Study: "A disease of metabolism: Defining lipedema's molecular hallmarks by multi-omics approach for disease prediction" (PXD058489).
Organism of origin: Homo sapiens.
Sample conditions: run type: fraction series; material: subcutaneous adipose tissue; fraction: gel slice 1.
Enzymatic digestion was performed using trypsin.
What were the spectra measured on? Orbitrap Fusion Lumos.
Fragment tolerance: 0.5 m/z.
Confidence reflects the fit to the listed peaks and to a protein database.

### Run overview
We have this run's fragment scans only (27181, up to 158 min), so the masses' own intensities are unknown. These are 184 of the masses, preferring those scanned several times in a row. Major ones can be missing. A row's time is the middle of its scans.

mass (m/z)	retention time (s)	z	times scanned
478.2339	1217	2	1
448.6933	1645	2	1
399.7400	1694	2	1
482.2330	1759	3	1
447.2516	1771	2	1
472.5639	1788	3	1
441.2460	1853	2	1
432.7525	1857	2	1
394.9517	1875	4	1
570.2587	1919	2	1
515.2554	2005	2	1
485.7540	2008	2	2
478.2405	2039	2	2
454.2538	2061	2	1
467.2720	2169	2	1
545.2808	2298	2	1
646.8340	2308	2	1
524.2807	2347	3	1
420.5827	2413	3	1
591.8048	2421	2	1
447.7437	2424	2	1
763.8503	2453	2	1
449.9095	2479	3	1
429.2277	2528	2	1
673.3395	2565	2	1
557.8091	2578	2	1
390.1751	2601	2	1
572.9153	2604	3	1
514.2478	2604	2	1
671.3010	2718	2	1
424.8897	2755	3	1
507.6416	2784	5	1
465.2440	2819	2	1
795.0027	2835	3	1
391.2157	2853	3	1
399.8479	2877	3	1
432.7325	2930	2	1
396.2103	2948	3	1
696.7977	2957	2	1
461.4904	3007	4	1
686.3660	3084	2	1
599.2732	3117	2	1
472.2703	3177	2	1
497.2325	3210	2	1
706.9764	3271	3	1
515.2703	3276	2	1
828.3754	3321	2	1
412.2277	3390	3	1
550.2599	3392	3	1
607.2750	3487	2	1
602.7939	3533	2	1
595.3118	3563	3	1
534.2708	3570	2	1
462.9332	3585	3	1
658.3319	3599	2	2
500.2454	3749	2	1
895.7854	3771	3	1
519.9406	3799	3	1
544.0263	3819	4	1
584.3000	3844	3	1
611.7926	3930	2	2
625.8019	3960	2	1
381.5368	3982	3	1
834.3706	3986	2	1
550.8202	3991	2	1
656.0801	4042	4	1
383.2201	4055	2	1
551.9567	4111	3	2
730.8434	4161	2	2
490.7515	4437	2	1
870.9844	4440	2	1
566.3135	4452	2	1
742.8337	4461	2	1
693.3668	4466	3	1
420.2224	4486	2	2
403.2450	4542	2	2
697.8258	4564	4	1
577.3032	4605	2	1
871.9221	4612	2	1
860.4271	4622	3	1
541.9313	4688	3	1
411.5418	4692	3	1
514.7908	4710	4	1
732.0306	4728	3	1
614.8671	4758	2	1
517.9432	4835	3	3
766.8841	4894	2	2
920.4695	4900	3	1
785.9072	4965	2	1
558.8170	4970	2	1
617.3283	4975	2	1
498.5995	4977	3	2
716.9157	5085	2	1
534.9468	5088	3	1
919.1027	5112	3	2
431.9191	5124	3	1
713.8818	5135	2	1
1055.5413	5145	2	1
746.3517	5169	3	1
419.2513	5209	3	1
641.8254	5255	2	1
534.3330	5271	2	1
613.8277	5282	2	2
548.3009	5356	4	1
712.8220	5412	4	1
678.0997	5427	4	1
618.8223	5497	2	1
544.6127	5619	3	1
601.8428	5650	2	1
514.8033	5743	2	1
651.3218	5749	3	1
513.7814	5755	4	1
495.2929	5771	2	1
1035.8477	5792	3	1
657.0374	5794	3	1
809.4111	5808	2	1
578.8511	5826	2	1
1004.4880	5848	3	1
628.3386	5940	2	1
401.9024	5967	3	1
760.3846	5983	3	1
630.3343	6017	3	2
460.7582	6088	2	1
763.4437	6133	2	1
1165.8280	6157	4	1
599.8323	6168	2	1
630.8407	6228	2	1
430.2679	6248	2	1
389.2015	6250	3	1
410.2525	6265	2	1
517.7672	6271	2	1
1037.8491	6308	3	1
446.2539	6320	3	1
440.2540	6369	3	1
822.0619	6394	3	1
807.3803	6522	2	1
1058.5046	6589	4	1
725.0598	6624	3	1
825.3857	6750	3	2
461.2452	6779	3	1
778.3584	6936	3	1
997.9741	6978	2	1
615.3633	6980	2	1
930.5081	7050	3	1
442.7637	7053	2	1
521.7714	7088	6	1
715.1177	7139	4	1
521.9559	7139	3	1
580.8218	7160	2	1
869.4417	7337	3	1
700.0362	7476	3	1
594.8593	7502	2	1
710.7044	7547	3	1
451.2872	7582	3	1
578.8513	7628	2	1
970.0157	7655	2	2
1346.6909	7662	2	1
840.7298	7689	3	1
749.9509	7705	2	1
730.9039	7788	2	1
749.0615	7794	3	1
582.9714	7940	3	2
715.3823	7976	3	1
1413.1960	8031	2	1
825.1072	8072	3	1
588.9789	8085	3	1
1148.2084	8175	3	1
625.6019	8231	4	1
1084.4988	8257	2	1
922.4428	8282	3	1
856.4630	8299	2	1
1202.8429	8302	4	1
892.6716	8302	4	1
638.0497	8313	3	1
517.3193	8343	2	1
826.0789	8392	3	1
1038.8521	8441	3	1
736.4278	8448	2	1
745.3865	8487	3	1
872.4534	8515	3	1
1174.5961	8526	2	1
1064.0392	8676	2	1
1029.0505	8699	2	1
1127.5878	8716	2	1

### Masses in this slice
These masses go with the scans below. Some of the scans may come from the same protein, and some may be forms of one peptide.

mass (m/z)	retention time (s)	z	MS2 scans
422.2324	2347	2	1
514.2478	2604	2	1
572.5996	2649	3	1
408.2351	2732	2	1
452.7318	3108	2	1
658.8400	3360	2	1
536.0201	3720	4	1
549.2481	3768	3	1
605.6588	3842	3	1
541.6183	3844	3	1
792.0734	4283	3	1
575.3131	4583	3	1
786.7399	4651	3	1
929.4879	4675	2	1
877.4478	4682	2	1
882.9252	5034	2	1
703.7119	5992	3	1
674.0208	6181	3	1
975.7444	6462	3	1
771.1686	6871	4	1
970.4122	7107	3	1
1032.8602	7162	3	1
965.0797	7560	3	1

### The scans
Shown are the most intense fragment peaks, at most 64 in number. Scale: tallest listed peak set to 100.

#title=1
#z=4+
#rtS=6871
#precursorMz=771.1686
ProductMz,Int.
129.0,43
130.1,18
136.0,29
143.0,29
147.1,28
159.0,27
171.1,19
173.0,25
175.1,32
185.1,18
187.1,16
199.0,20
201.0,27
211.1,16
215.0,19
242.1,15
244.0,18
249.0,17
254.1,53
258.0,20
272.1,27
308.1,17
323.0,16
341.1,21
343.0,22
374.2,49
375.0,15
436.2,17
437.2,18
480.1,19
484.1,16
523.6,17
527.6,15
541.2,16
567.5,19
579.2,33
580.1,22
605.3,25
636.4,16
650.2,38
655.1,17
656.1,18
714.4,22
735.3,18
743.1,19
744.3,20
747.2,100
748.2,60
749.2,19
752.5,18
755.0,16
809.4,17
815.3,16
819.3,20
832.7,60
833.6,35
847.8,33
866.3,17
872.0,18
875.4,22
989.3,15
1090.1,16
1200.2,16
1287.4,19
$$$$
Interpreted peaks: none
Peptide: unidentified

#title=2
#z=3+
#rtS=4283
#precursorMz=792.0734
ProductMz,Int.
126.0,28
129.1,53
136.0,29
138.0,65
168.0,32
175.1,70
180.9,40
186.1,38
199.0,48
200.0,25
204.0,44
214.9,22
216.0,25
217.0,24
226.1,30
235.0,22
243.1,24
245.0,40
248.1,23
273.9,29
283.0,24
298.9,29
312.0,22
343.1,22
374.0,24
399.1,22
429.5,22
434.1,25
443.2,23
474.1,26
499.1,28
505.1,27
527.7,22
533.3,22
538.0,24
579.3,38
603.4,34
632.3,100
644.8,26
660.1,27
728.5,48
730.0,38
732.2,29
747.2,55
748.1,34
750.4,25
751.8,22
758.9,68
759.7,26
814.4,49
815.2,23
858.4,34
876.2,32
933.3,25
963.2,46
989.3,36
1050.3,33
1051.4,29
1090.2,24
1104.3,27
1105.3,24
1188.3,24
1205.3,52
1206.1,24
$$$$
Interpreted peaks:
y_1 175.1
y_2 273.9
y_4 474.1
y_6 632.3
y_7 747.2
y_7++ 374.0
y_9 989.3
y_10 1104.3
y_11 1205.3
y_11++ 603.4
y_12++ 660.1
y_14++ 758.9
b_2 245.0
b_7 730.0
b_8++ 429.5
b_14++ 750.4
b_15++ 814.4
y_16++ or b_8 858.4
y_7 M+1 748.1
y_11 M+1 1206.1
Peptide: M[+15.9949]PSGK[+43.0058]VAQPTITDNKDGTVTVR
Match confidence: uncertain

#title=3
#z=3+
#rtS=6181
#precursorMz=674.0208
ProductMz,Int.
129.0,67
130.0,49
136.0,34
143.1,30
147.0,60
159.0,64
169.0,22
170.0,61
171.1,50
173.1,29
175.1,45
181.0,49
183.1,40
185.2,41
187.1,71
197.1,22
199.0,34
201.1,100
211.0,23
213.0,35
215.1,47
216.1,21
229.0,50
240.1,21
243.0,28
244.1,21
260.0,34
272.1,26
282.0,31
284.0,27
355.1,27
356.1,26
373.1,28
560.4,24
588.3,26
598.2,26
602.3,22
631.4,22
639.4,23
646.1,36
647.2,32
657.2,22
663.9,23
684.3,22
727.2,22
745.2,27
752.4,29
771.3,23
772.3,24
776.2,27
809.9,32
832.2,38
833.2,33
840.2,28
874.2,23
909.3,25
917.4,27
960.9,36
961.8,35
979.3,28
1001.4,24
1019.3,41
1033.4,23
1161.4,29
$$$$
Interpreted peaks:
y_5 560.4
y_6 631.4
y_14++ 602.3
y_17++ 752.4
b_20++ 809.9
y_7-H2O 684.3
b_3-H2O or y_2-NH3 272.1
Peptide: M[+15.9949]AAAGVTAKAGGGTSAAAASLIR[+0.9840]
Match confidence: uncertain

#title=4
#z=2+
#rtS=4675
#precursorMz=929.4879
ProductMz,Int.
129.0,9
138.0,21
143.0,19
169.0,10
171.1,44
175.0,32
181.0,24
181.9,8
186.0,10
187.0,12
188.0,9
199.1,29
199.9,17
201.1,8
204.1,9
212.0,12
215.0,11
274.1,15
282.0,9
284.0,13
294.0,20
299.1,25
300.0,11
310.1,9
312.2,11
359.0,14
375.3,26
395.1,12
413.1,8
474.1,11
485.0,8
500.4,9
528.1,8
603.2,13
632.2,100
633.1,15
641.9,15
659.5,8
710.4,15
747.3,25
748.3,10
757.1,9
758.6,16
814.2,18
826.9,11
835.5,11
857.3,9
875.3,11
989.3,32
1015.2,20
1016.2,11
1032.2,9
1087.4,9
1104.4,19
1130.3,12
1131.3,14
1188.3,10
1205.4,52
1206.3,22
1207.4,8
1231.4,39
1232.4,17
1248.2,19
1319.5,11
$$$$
Interpreted peaks: none
Peptide: unknown

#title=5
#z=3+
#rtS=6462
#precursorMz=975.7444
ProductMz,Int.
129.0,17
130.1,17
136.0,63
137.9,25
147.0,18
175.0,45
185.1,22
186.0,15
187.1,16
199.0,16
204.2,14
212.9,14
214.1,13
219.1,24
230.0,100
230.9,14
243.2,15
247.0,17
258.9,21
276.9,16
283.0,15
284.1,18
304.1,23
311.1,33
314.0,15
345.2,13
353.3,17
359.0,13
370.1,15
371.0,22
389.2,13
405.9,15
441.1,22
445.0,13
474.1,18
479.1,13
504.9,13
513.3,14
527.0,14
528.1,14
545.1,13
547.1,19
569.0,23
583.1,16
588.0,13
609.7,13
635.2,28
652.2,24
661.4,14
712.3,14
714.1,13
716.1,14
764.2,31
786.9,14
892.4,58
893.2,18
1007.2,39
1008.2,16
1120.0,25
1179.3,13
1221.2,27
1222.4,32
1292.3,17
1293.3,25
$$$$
Interpreted peaks:
y_1 175.0
y_2 304.1
y_5 635.2
y_6 764.2
y_7 892.4
y_8 1007.2
y_12++ 712.3
y_21++ 1179.3
b_2 311.1
b_4 569.0
b_5 716.1
a_2 283.0
imm(Y) 136.0
y_7 M+1 893.2
y_8 M+1 1008.2
Peptide: YM[+15.9949]EEM[+15.9949]ADTADAIEMATLDKEMAEER
Match confidence: probable
Next best: YM[+15.9949]EEMADTADAIEM[+15.9949]ATLDKEMAEER [outside chance]
Too few site-determining ions to place the modification firmly.

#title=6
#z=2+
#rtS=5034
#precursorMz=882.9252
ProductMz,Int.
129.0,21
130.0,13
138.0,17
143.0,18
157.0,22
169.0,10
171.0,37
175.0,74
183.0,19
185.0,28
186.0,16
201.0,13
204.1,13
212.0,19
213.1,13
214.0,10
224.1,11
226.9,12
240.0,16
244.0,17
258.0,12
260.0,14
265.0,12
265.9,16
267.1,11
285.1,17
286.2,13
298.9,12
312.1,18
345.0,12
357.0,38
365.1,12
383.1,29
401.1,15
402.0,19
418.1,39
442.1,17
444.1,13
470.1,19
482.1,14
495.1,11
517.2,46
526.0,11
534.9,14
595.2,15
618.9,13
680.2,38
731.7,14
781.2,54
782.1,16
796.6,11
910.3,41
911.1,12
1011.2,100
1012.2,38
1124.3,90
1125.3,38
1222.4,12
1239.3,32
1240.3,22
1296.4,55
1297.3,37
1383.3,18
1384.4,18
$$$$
Interpreted peaks:
y_1 175.0
y_3 418.1
y_4 517.2
y_5 680.2
y_6 781.2
y_7 910.3
y_8 1011.2
y_9 1124.3
y_10 1239.3
y_11 1296.4
y_12 1383.3
b_2 171.0
b_3 285.1
b_6 526.0
y_1-H2O 157.0
y_3-NH3 401.1
y_10-NH3 1222.4
b_4-NH3 365.1
a_2 143.0
y_6 M+1 782.1
y_7 M+1 911.1
y_8 M+1 1012.2
y_9 M+1 1125.3
y_10 M+1 1240.3
y_11 M+1 1297.3
y_12 M+1 1384.4
Peptide: VANPSGN[+0.9840]LTETYVQDR
Match confidence: probable

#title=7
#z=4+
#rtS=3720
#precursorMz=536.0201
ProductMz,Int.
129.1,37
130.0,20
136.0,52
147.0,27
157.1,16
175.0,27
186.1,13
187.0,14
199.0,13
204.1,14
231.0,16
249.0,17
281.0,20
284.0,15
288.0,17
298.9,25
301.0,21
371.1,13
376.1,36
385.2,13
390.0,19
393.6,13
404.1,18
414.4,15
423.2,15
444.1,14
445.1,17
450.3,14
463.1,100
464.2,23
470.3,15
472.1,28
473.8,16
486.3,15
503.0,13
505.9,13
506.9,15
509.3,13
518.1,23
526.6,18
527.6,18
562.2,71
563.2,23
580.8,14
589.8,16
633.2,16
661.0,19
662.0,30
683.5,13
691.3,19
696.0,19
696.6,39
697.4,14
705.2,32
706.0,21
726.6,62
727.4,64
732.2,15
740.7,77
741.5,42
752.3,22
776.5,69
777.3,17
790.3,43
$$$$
Interpreted peaks: none
Peptide: no peptide assigned

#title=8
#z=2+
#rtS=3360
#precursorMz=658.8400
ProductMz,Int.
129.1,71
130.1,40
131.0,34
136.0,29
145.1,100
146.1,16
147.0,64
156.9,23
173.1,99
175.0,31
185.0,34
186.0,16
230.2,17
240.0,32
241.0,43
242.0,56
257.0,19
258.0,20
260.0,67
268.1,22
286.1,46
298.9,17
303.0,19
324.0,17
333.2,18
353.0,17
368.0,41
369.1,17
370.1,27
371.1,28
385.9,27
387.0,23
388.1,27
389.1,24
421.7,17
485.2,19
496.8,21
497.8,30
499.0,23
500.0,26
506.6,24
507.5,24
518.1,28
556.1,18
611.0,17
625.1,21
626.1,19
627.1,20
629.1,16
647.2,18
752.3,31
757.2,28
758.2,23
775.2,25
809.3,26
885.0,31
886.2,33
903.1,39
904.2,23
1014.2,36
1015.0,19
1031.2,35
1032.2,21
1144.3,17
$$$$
Interpreted peaks:
y_1 147.0
y_2 260.0
y_4 518.1
y_5 647.2
y_5++ 324.0
y_6 775.2
y_6++ 388.1
y_7 903.1
y_8 1031.2
y_9 1144.3
b_2 173.1
b_3 286.1
y_2-H2O 242.0
y_3-H2O 371.1
y_5-H2O 629.1
y_6-H2O 757.2
b_3-H2O 268.1
a_2 145.1
a_3 258.0
y_7 M+1 904.2
y_8 M+1 1032.2
Peptide: TALQQQEEEIK
Match confidence: secure

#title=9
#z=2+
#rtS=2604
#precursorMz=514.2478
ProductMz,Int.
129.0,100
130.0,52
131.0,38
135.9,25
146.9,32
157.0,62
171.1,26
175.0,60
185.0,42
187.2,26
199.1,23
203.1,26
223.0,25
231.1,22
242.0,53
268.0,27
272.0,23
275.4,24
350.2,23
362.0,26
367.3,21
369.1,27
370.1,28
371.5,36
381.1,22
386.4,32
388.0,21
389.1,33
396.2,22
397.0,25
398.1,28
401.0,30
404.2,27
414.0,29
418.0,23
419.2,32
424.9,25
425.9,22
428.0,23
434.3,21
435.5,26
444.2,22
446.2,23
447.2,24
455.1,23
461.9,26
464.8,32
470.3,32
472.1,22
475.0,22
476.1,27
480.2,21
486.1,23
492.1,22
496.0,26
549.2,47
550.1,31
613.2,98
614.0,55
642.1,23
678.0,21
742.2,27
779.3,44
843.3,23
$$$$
Interpreted peaks:
y_1 175.0
y_2 272.0
y_3 369.1
y_5 613.2
y_6 742.2
y_6++ 371.5
y_7 843.3
b_2 185.0
b_3-H2O 268.0
b_4-H2O 397.0
a_2 157.0
Peptide: SPTEPM[+15.9949]PPR
Match confidence: secure

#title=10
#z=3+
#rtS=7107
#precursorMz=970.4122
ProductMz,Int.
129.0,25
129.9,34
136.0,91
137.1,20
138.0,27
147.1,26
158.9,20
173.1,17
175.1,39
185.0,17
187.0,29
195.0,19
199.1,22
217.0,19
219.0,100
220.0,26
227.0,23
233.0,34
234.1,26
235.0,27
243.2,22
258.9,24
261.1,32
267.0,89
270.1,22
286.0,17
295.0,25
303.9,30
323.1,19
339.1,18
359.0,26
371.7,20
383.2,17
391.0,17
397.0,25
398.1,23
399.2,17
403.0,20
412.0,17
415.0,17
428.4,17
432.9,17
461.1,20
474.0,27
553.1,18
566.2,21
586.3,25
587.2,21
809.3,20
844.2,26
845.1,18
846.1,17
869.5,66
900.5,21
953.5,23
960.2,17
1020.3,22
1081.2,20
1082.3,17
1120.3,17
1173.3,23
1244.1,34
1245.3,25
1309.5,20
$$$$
Against scan 5, this peptide measures about 16.00 Da lighter. Shared peaks include that scan's y_1 and y_2. Moved by the same mass: scan 5's b_2 to 295.0, b_4 to 553.1.
Interpreted peaks:
y_1 175.1
y_2 303.9
y_3 432.9
y_3++ 217.0
y_9 1120.3
y_18++ 1020.3
b_2 295.0
b_4 553.1
b_14++ 809.3
y_2-H2O 286.0
a_2 267.0
imm(Y) 136.0
Peptide: YMEEMADTADAIEM[+15.9949]ATLDKEMAEER
Match confidence: uncertain
Next best: YMEEM[+15.9949]ADTADAIEMATLDKEMAEER [outside chance]; YMEEMADTADAIEMATLDKEM[+15.9949]AEER [outside chance]
Too few site-determining ions to place the modification firmly.

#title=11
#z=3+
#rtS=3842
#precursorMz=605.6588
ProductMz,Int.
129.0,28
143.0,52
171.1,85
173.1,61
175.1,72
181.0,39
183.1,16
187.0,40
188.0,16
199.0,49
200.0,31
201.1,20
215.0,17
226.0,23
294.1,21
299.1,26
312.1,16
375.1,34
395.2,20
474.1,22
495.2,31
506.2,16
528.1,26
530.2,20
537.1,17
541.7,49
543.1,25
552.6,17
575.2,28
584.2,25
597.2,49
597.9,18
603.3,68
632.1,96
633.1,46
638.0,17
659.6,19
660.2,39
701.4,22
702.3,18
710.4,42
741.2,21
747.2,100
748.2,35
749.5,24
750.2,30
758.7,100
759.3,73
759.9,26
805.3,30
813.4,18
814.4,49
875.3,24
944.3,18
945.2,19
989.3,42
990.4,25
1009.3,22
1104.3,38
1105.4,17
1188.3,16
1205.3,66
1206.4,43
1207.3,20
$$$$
Interpreted peaks:
y_1 175.1
y_3 375.1
y_4 474.1
y_5 575.2
y_6 632.1
y_7 747.2
y_8 875.3
y_9 989.3
y_9++ 495.2
y_10 1104.3
y_10++ 552.6
y_11 1205.3
y_11++ 603.3
y_12++ 660.2
y_13++ 710.4
y_14++ 758.7
y_14+++ 506.2
b_2 171.1
b_3 299.1
y_13-H2O++ 701.4
a_2 143.0
y_6 M+1 633.1
y_7 M+1 748.2
y_9 M+1 990.4
y_10 M+1 1105.4
y_11 M+1 1206.4
Peptide: VAQPTITDNKDGTVTVR
Match confidence: secure

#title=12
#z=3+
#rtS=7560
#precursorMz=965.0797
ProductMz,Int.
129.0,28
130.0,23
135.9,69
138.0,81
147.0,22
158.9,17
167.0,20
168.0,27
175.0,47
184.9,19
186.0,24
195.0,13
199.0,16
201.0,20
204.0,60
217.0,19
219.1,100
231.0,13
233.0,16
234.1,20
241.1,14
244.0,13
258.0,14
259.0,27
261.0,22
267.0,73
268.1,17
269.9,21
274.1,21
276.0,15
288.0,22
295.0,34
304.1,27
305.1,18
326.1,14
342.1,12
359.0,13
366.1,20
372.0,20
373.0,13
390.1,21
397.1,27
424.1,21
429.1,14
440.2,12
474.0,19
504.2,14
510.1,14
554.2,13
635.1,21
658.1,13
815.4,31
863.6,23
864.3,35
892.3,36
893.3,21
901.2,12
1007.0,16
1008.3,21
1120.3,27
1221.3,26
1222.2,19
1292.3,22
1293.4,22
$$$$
Against scan 5, this peptide measures about 31.99 Da lighter. Shared peaks include that scan's y_1, y_2, y_5 and y_7.
Interpreted peaks:
y_1 175.0
y_2 304.1
y_3++ 217.0
y_4 504.2
y_5 635.1
y_7 892.3
y_9 1120.3
b_2 295.0
b_3 424.1
a_2 267.0
imm(Y) 135.9
y_7 M+1 893.3
Peptide: YMEEMADTADAIEMATLDKEMAEER
Match confidence: secure

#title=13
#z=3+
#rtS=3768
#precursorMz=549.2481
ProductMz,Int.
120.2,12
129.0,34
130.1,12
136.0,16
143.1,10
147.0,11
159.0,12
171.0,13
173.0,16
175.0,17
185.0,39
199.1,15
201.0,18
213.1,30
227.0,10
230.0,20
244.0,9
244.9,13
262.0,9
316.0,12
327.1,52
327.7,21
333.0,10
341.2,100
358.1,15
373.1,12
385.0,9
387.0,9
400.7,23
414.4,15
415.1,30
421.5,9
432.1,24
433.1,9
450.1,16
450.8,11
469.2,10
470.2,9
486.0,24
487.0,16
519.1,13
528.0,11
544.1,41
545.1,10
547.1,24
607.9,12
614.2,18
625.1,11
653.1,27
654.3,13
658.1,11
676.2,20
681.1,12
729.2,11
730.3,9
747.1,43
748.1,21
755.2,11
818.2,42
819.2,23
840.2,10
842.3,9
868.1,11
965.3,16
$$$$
Interpreted peaks:
y_1 147.0
y_2 244.0
y_3 341.2
y_11++ 607.9
b_3 432.1
b_4 547.1
b_6 747.1
y_1-H2O 129.0
b_6-H2O 729.2
b_3 M+1 433.1
b_6 M+1 748.1
Peptide: [+42.0106]-MEEDSLEDSNLPPK
Match confidence: secure

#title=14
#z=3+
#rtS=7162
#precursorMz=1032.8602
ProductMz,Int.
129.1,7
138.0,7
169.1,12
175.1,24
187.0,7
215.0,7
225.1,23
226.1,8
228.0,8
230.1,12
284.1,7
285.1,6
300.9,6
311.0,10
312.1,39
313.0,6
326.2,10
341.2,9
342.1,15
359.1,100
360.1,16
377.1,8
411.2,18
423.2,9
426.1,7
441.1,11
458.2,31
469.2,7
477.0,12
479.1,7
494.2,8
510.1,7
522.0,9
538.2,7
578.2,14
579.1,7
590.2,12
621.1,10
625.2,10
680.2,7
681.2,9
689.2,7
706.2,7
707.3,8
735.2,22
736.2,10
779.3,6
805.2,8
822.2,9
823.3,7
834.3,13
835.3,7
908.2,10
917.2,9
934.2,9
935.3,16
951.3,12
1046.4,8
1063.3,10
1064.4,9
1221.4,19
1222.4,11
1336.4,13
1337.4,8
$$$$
Interpreted peaks: none
Peptide: no confident match

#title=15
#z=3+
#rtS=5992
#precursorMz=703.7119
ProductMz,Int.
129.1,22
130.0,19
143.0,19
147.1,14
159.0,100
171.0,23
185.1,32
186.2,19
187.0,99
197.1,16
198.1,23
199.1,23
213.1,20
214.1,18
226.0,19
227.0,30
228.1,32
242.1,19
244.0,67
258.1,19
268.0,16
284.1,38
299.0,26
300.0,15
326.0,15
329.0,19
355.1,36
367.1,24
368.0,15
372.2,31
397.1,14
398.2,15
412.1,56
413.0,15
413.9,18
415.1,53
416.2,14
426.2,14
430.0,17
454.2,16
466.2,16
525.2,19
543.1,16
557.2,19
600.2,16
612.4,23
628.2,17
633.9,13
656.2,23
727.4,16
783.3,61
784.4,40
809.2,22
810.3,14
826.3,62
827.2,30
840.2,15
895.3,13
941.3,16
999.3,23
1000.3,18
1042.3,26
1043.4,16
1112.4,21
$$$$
Interpreted peaks:
y_1 147.1
y_3 415.1
y_5 600.2
y_8 941.3
y_9 1042.3
y_15++ 840.2
b_2 187.0
b_3 244.0
b_5 430.0
b_7 656.2
y_3-H2O 397.1
b_3-H2O 226.0
a_2 159.0
a_7 628.2
y_7++ or b_9++ 413.9
b_6 or y_4 543.1
y_13++ or b_8 727.4
y_7 or b_9 826.3
y_3 M+1 416.2
y_9 M+1 1043.4
Peptide: DAGEGLLAVQITDPEGKPK[+43.0058]K
Match confidence: favoured
Next best: DAGEGLLAVQITDPEGK[+43.0058]PKK [outside chance]
Too few site-determining ions to place the modification firmly.

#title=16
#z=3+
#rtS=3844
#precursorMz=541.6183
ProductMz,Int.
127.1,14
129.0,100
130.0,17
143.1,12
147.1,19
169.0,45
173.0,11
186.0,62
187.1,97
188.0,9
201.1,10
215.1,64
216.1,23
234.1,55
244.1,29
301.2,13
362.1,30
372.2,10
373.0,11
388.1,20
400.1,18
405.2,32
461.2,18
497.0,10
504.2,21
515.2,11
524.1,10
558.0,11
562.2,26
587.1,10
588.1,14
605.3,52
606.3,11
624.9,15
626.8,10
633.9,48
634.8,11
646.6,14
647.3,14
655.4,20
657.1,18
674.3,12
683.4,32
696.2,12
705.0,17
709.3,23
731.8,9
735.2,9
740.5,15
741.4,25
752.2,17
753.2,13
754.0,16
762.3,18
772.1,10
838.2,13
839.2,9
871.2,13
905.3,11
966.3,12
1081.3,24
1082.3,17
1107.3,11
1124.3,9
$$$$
Interpreted peaks:
y_1 147.1
y_2 234.1
y_3 405.2
y_4 504.2
y_5 605.3
y_10++ 626.8
y_11++ 655.4
y_12++ 705.0
y_13++ 762.3
b_2 215.1
b_4++ 186.0
b_7++ 372.2
y_1-H2O 129.0
y_3-NH3 388.1
a_2 187.1
y_5 M+1 606.3
Peptide: VDVGKDQEFTVK[+43.0058]SK
Match confidence: favoured
Next best: VDVGK[+43.0058]DQEFTVKSK [outside chance]
Too few site-determining ions to place the modification firmly.

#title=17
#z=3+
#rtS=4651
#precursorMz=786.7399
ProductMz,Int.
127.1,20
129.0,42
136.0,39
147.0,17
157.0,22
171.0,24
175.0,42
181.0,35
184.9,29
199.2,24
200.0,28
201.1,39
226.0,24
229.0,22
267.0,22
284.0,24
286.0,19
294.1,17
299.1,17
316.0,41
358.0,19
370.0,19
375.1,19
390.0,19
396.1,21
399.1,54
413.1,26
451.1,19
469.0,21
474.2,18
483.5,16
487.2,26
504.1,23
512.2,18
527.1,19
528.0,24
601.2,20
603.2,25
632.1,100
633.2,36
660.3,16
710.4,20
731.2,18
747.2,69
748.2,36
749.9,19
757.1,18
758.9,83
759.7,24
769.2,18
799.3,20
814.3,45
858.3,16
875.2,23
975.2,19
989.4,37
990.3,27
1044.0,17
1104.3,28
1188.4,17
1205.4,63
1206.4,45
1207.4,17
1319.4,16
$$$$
Against scan 11, the neutral mass is about 543.24 Da heavier. Shared peaks include that scan's y_7, y_8, y_9, y_10, y_11, y_11++, y_13++ and y_14++.
Interpreted peaks:
y_1 175.0
y_3 375.1
y_4 474.2
y_6 632.1
y_7 747.2
y_8 875.2
y_9 989.4
y_10 1104.3
y_11 1205.4
y_11++ 603.2
y_13++ 710.4
y_14++ 758.9
b_2 229.0
b_3 316.0
y_1-H2O 157.0
y_11-NH3 1188.4
b_5-NH3 527.1
a_2 201.1
y_3-NH3 or b_7++ 358.0
y_16++ or y_8-NH3 858.3
y_6 M+1 633.2
y_7 M+1 748.2
y_9 M+1 990.3
y_11 M+1 1206.4
Peptide: MPSGK[+43.0058]VAQPTITDNKDGTVTVR
Match confidence: probable

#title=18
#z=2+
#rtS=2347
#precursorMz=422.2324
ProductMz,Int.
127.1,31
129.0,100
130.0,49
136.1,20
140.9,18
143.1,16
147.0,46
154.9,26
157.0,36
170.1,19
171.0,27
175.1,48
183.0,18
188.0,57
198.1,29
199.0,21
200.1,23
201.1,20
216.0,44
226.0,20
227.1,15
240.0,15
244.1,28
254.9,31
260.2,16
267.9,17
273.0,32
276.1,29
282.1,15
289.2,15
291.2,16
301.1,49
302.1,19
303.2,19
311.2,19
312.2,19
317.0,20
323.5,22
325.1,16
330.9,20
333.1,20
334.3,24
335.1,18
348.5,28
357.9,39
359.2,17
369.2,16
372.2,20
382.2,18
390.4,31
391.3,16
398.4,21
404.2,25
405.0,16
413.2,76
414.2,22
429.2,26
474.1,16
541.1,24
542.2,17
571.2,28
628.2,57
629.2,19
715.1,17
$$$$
Interpreted peaks:
y_1 147.0
y_2 244.1
y_3 330.9
y_5 541.1
y_6 628.2
y_7 715.1
b_2 216.0
y_1-H2O 129.0
y_2-H2O 226.0
b_2-H2O 198.1
a_2 188.0
p-H2O++ 413.2
y_6 M+1 629.2
Peptide: QSSPISPK
Match confidence: secure

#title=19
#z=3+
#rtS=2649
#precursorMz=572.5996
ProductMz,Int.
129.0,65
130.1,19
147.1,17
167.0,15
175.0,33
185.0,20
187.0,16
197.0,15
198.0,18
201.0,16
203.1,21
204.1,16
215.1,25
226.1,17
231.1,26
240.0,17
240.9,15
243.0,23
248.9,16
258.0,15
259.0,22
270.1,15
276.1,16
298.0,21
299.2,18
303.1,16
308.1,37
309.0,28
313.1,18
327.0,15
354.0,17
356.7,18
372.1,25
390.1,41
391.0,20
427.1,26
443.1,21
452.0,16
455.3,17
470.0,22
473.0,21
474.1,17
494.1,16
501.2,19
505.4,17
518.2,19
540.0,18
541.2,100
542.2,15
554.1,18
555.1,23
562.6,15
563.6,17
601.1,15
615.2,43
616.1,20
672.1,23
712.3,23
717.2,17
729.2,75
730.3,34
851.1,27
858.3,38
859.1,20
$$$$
Interpreted peaks:
y_1 175.0
y_2 276.1
y_4 390.1
y_5 518.2
y_6 615.2
y_6++ 308.1
y_8 729.2
b_2 243.0
b_3 372.1
b_4 443.1
b_6 601.1
y_2-NH3 259.0
y_5-NH3 501.2
b_9++ or y_10++ 494.1
y_9 or b_8 858.3
y_6 M+1 616.1
Peptide: IEEAGTEQEGGPQGGTR
Match confidence: secure

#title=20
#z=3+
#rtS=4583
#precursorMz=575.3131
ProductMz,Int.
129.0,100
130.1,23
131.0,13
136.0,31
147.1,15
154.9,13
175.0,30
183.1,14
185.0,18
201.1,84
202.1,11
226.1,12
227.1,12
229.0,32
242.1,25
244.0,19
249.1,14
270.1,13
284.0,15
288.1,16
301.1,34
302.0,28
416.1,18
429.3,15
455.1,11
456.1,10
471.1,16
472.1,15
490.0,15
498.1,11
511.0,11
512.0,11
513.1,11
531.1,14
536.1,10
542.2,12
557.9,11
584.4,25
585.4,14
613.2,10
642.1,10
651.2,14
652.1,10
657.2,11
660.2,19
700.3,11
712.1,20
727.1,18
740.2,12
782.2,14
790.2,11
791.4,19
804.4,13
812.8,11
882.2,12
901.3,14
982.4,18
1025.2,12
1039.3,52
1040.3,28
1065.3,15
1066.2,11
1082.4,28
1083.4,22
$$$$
Interpreted peaks:
y_1 147.1
y_2 244.0
y_3 301.1
y_6 700.3
y_10 1082.4
y_15++ 812.8
b_2 229.0
b_6 642.1
y_1-H2O 129.0
y_2-H2O 226.1
y_2-NH3 227.1
a_2 201.1
y_10++ or y_15+++ 542.2
y_10 M+1 1083.4
Peptide: VEGDLKGPEVDIK[+43.0058]GPK
Match confidence: uncertain
Next best: VEGDLKGPEVDLK[+43.0058]GPK [uncertain]; VEGDLK[+43.0058]GPEVDIKGPK [outside chance]

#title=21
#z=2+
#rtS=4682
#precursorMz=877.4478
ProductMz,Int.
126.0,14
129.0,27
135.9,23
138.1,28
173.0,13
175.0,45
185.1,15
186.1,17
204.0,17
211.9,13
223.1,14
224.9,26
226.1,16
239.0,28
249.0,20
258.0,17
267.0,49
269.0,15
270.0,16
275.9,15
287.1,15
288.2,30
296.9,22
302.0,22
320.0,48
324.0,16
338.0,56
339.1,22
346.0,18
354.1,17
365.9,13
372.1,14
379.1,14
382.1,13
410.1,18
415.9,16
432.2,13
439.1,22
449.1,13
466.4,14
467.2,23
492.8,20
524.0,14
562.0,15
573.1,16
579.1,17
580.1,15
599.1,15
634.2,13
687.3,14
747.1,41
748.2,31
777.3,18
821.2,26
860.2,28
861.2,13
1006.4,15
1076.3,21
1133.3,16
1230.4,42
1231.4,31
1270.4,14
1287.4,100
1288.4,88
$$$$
Interpreted peaks:
y_1 175.0
y_5 579.1
y_7 747.1
y_8 860.2
y_10 1076.3
y_11 1133.3
y_12 1230.4
y_13 1287.4
y_15++ 777.3
b_4 467.2
b_5 524.0
y_5-NH3 562.0
y_13-NH3 1270.4
b_4-H2O 449.1
a_2 173.0
a_4 439.1
b_3-H2O or y_2-H2O 320.0
y_2 or b_3 338.0
imm(Y) 135.9
y_8 M+1 861.2
y_12 M+1 1231.4
y_13 M+1 1288.4
Peptide: LSHEGPGSELPAGALYR
Match confidence: probable
Next best: LSHEGPGSELPAGAYLR [outside chance]
These differ by one swap of neighbours.

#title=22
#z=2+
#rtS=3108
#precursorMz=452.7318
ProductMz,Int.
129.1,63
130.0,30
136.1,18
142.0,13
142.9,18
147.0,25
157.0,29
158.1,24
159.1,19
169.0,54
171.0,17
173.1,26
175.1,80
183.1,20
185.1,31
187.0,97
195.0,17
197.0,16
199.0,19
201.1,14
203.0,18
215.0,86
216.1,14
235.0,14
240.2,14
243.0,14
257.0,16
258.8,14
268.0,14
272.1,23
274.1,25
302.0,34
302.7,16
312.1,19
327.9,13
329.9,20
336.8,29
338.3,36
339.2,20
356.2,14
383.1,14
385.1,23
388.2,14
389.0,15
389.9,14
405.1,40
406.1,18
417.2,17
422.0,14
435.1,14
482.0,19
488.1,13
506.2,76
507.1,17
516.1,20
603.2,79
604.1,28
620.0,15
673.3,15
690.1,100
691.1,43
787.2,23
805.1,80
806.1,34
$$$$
Interpreted peaks:
y_1 175.1
y_2 274.1
y_3 405.1
y_4 506.2
y_5 603.2
y_6 690.1
y_7 805.1
b_2 215.0
b_3 302.0
y_1-H2O 157.0
y_2-NH3 257.0
y_7-H2O 787.2
b_2-H2O 197.0
a_2 187.0
y_4 M+1 507.1
y_5 M+1 604.1
y_6 M+1 691.1
y_7 M+1 806.1
Peptide: VDSPTMVR
Match confidence: secure

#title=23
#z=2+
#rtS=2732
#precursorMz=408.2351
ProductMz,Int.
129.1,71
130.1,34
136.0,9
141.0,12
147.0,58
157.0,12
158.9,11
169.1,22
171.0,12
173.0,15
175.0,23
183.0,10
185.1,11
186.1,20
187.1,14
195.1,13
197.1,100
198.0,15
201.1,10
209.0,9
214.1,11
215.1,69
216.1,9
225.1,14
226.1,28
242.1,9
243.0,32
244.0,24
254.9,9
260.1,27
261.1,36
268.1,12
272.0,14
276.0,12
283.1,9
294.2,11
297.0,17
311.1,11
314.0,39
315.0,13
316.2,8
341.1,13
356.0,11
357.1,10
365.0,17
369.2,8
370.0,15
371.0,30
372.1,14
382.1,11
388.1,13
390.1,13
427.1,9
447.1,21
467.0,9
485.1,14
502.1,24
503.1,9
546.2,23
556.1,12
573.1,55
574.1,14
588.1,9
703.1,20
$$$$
Interpreted peaks:
y_1 147.0
y_2 260.1
y_3 388.1
y_4 502.1
y_5 573.1
b_2 243.0
b_3 314.0
b_5 556.1
y_1-H2O 129.1
y_2-H2O 242.1
y_4-NH3 485.1
a_2 215.1
y_4 M+1 503.1
y_5 M+1 574.1
Peptide: ELANQLK
Match confidence: secure

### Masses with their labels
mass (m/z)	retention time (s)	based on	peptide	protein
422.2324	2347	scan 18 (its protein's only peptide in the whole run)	QSSPISPK	THSD1 (rests on one peptide)
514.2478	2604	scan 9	SPTEPM[+15.9949]PPR	CD248
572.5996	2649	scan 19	IEEAGTEQEGGPQGGTR	KANK4
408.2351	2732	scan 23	ELANQLK	SLC14A1
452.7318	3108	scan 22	VDSPTMVR	SLC14A1
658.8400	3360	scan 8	TALQQQEEEIK	KANK4
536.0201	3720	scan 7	unassigned	-
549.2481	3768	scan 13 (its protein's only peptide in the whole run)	[+42.0106]-MEEDSLEDSNLPPK	IQCG (rests on one peptide)
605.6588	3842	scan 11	VAQPTITDNKDGTVTVR	FLNA
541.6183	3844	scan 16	VDVGKDQEFTVK[+43.0058]SK (site uncertain)	FLNA
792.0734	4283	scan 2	M[+15.9949]PSGK[+43.0058]VAQPTITDNKDGTVTVR (only a guess)	FLNA, if the peptide is right
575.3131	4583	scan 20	VEGDLKGPEVDIK[+43.0058]GPK (site uncertain)	AHNAK
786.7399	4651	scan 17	MPSGK[+43.0058]VAQPTITDNKDGTVTVR	FLNA
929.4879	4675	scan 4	unassigned	-
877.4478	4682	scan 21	LSHEGPGSELPAGALYR	DCTN1
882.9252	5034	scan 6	VANPSGN[+0.9840]LTETYVQDR	FLNA
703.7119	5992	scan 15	DAGEGLLAVQITDPEGKPK[+43.0058]K (site uncertain)	FLNA
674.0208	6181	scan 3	M[+15.9949]AAAGVTAKAGGGTSAAAASLIR[+0.9840] (only a guess)	Uncharacterized protein FLJ37310 (Q8N1X5), if the peptide is right
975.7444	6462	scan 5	YM[+15.9949]EEM[+15.9949]ADTADAIEMATLDKEMAEER (site uncertain)	DCTN1
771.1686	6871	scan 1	unassigned	-
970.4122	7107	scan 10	YMEEMADTADAIEM[+15.9949]ATLDKEMAEER (site uncertain)	DCTN1
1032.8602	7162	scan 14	unassigned	-
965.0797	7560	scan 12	YMEEMADTADAIEMATLDKEMAEER	DCTN1

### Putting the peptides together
- Scans 5, 10, 12 and 21: 2 peptides of Dynactin subunit 1 (DCTN1, Q14203). These scans cover residues 293-317 and 1134-1150 of its 1278 residues.
- Scans 6, 11, 15, 16 and 17: 5 peptides of Filamin-A (FLNA, P21333). These scans cover residues 983-996, 1297-1312, 1574-1593 and 1810-1831 of its 2647 residues. Scan 2 may belong here too.
- Scans 8 and 19: 2 peptides of KN motif and ankyrin repeat domain-containing protein 4 (KANK4, Q5T7N3). These scans cover residues 368-378 and 501-517 of its 995 residues.
- Scans 22 and 23: 2 peptides of Urea transporter 1 (SLC14A1, Q13336). These scans cover residues 10-17 and 44-50 of its 389 residues.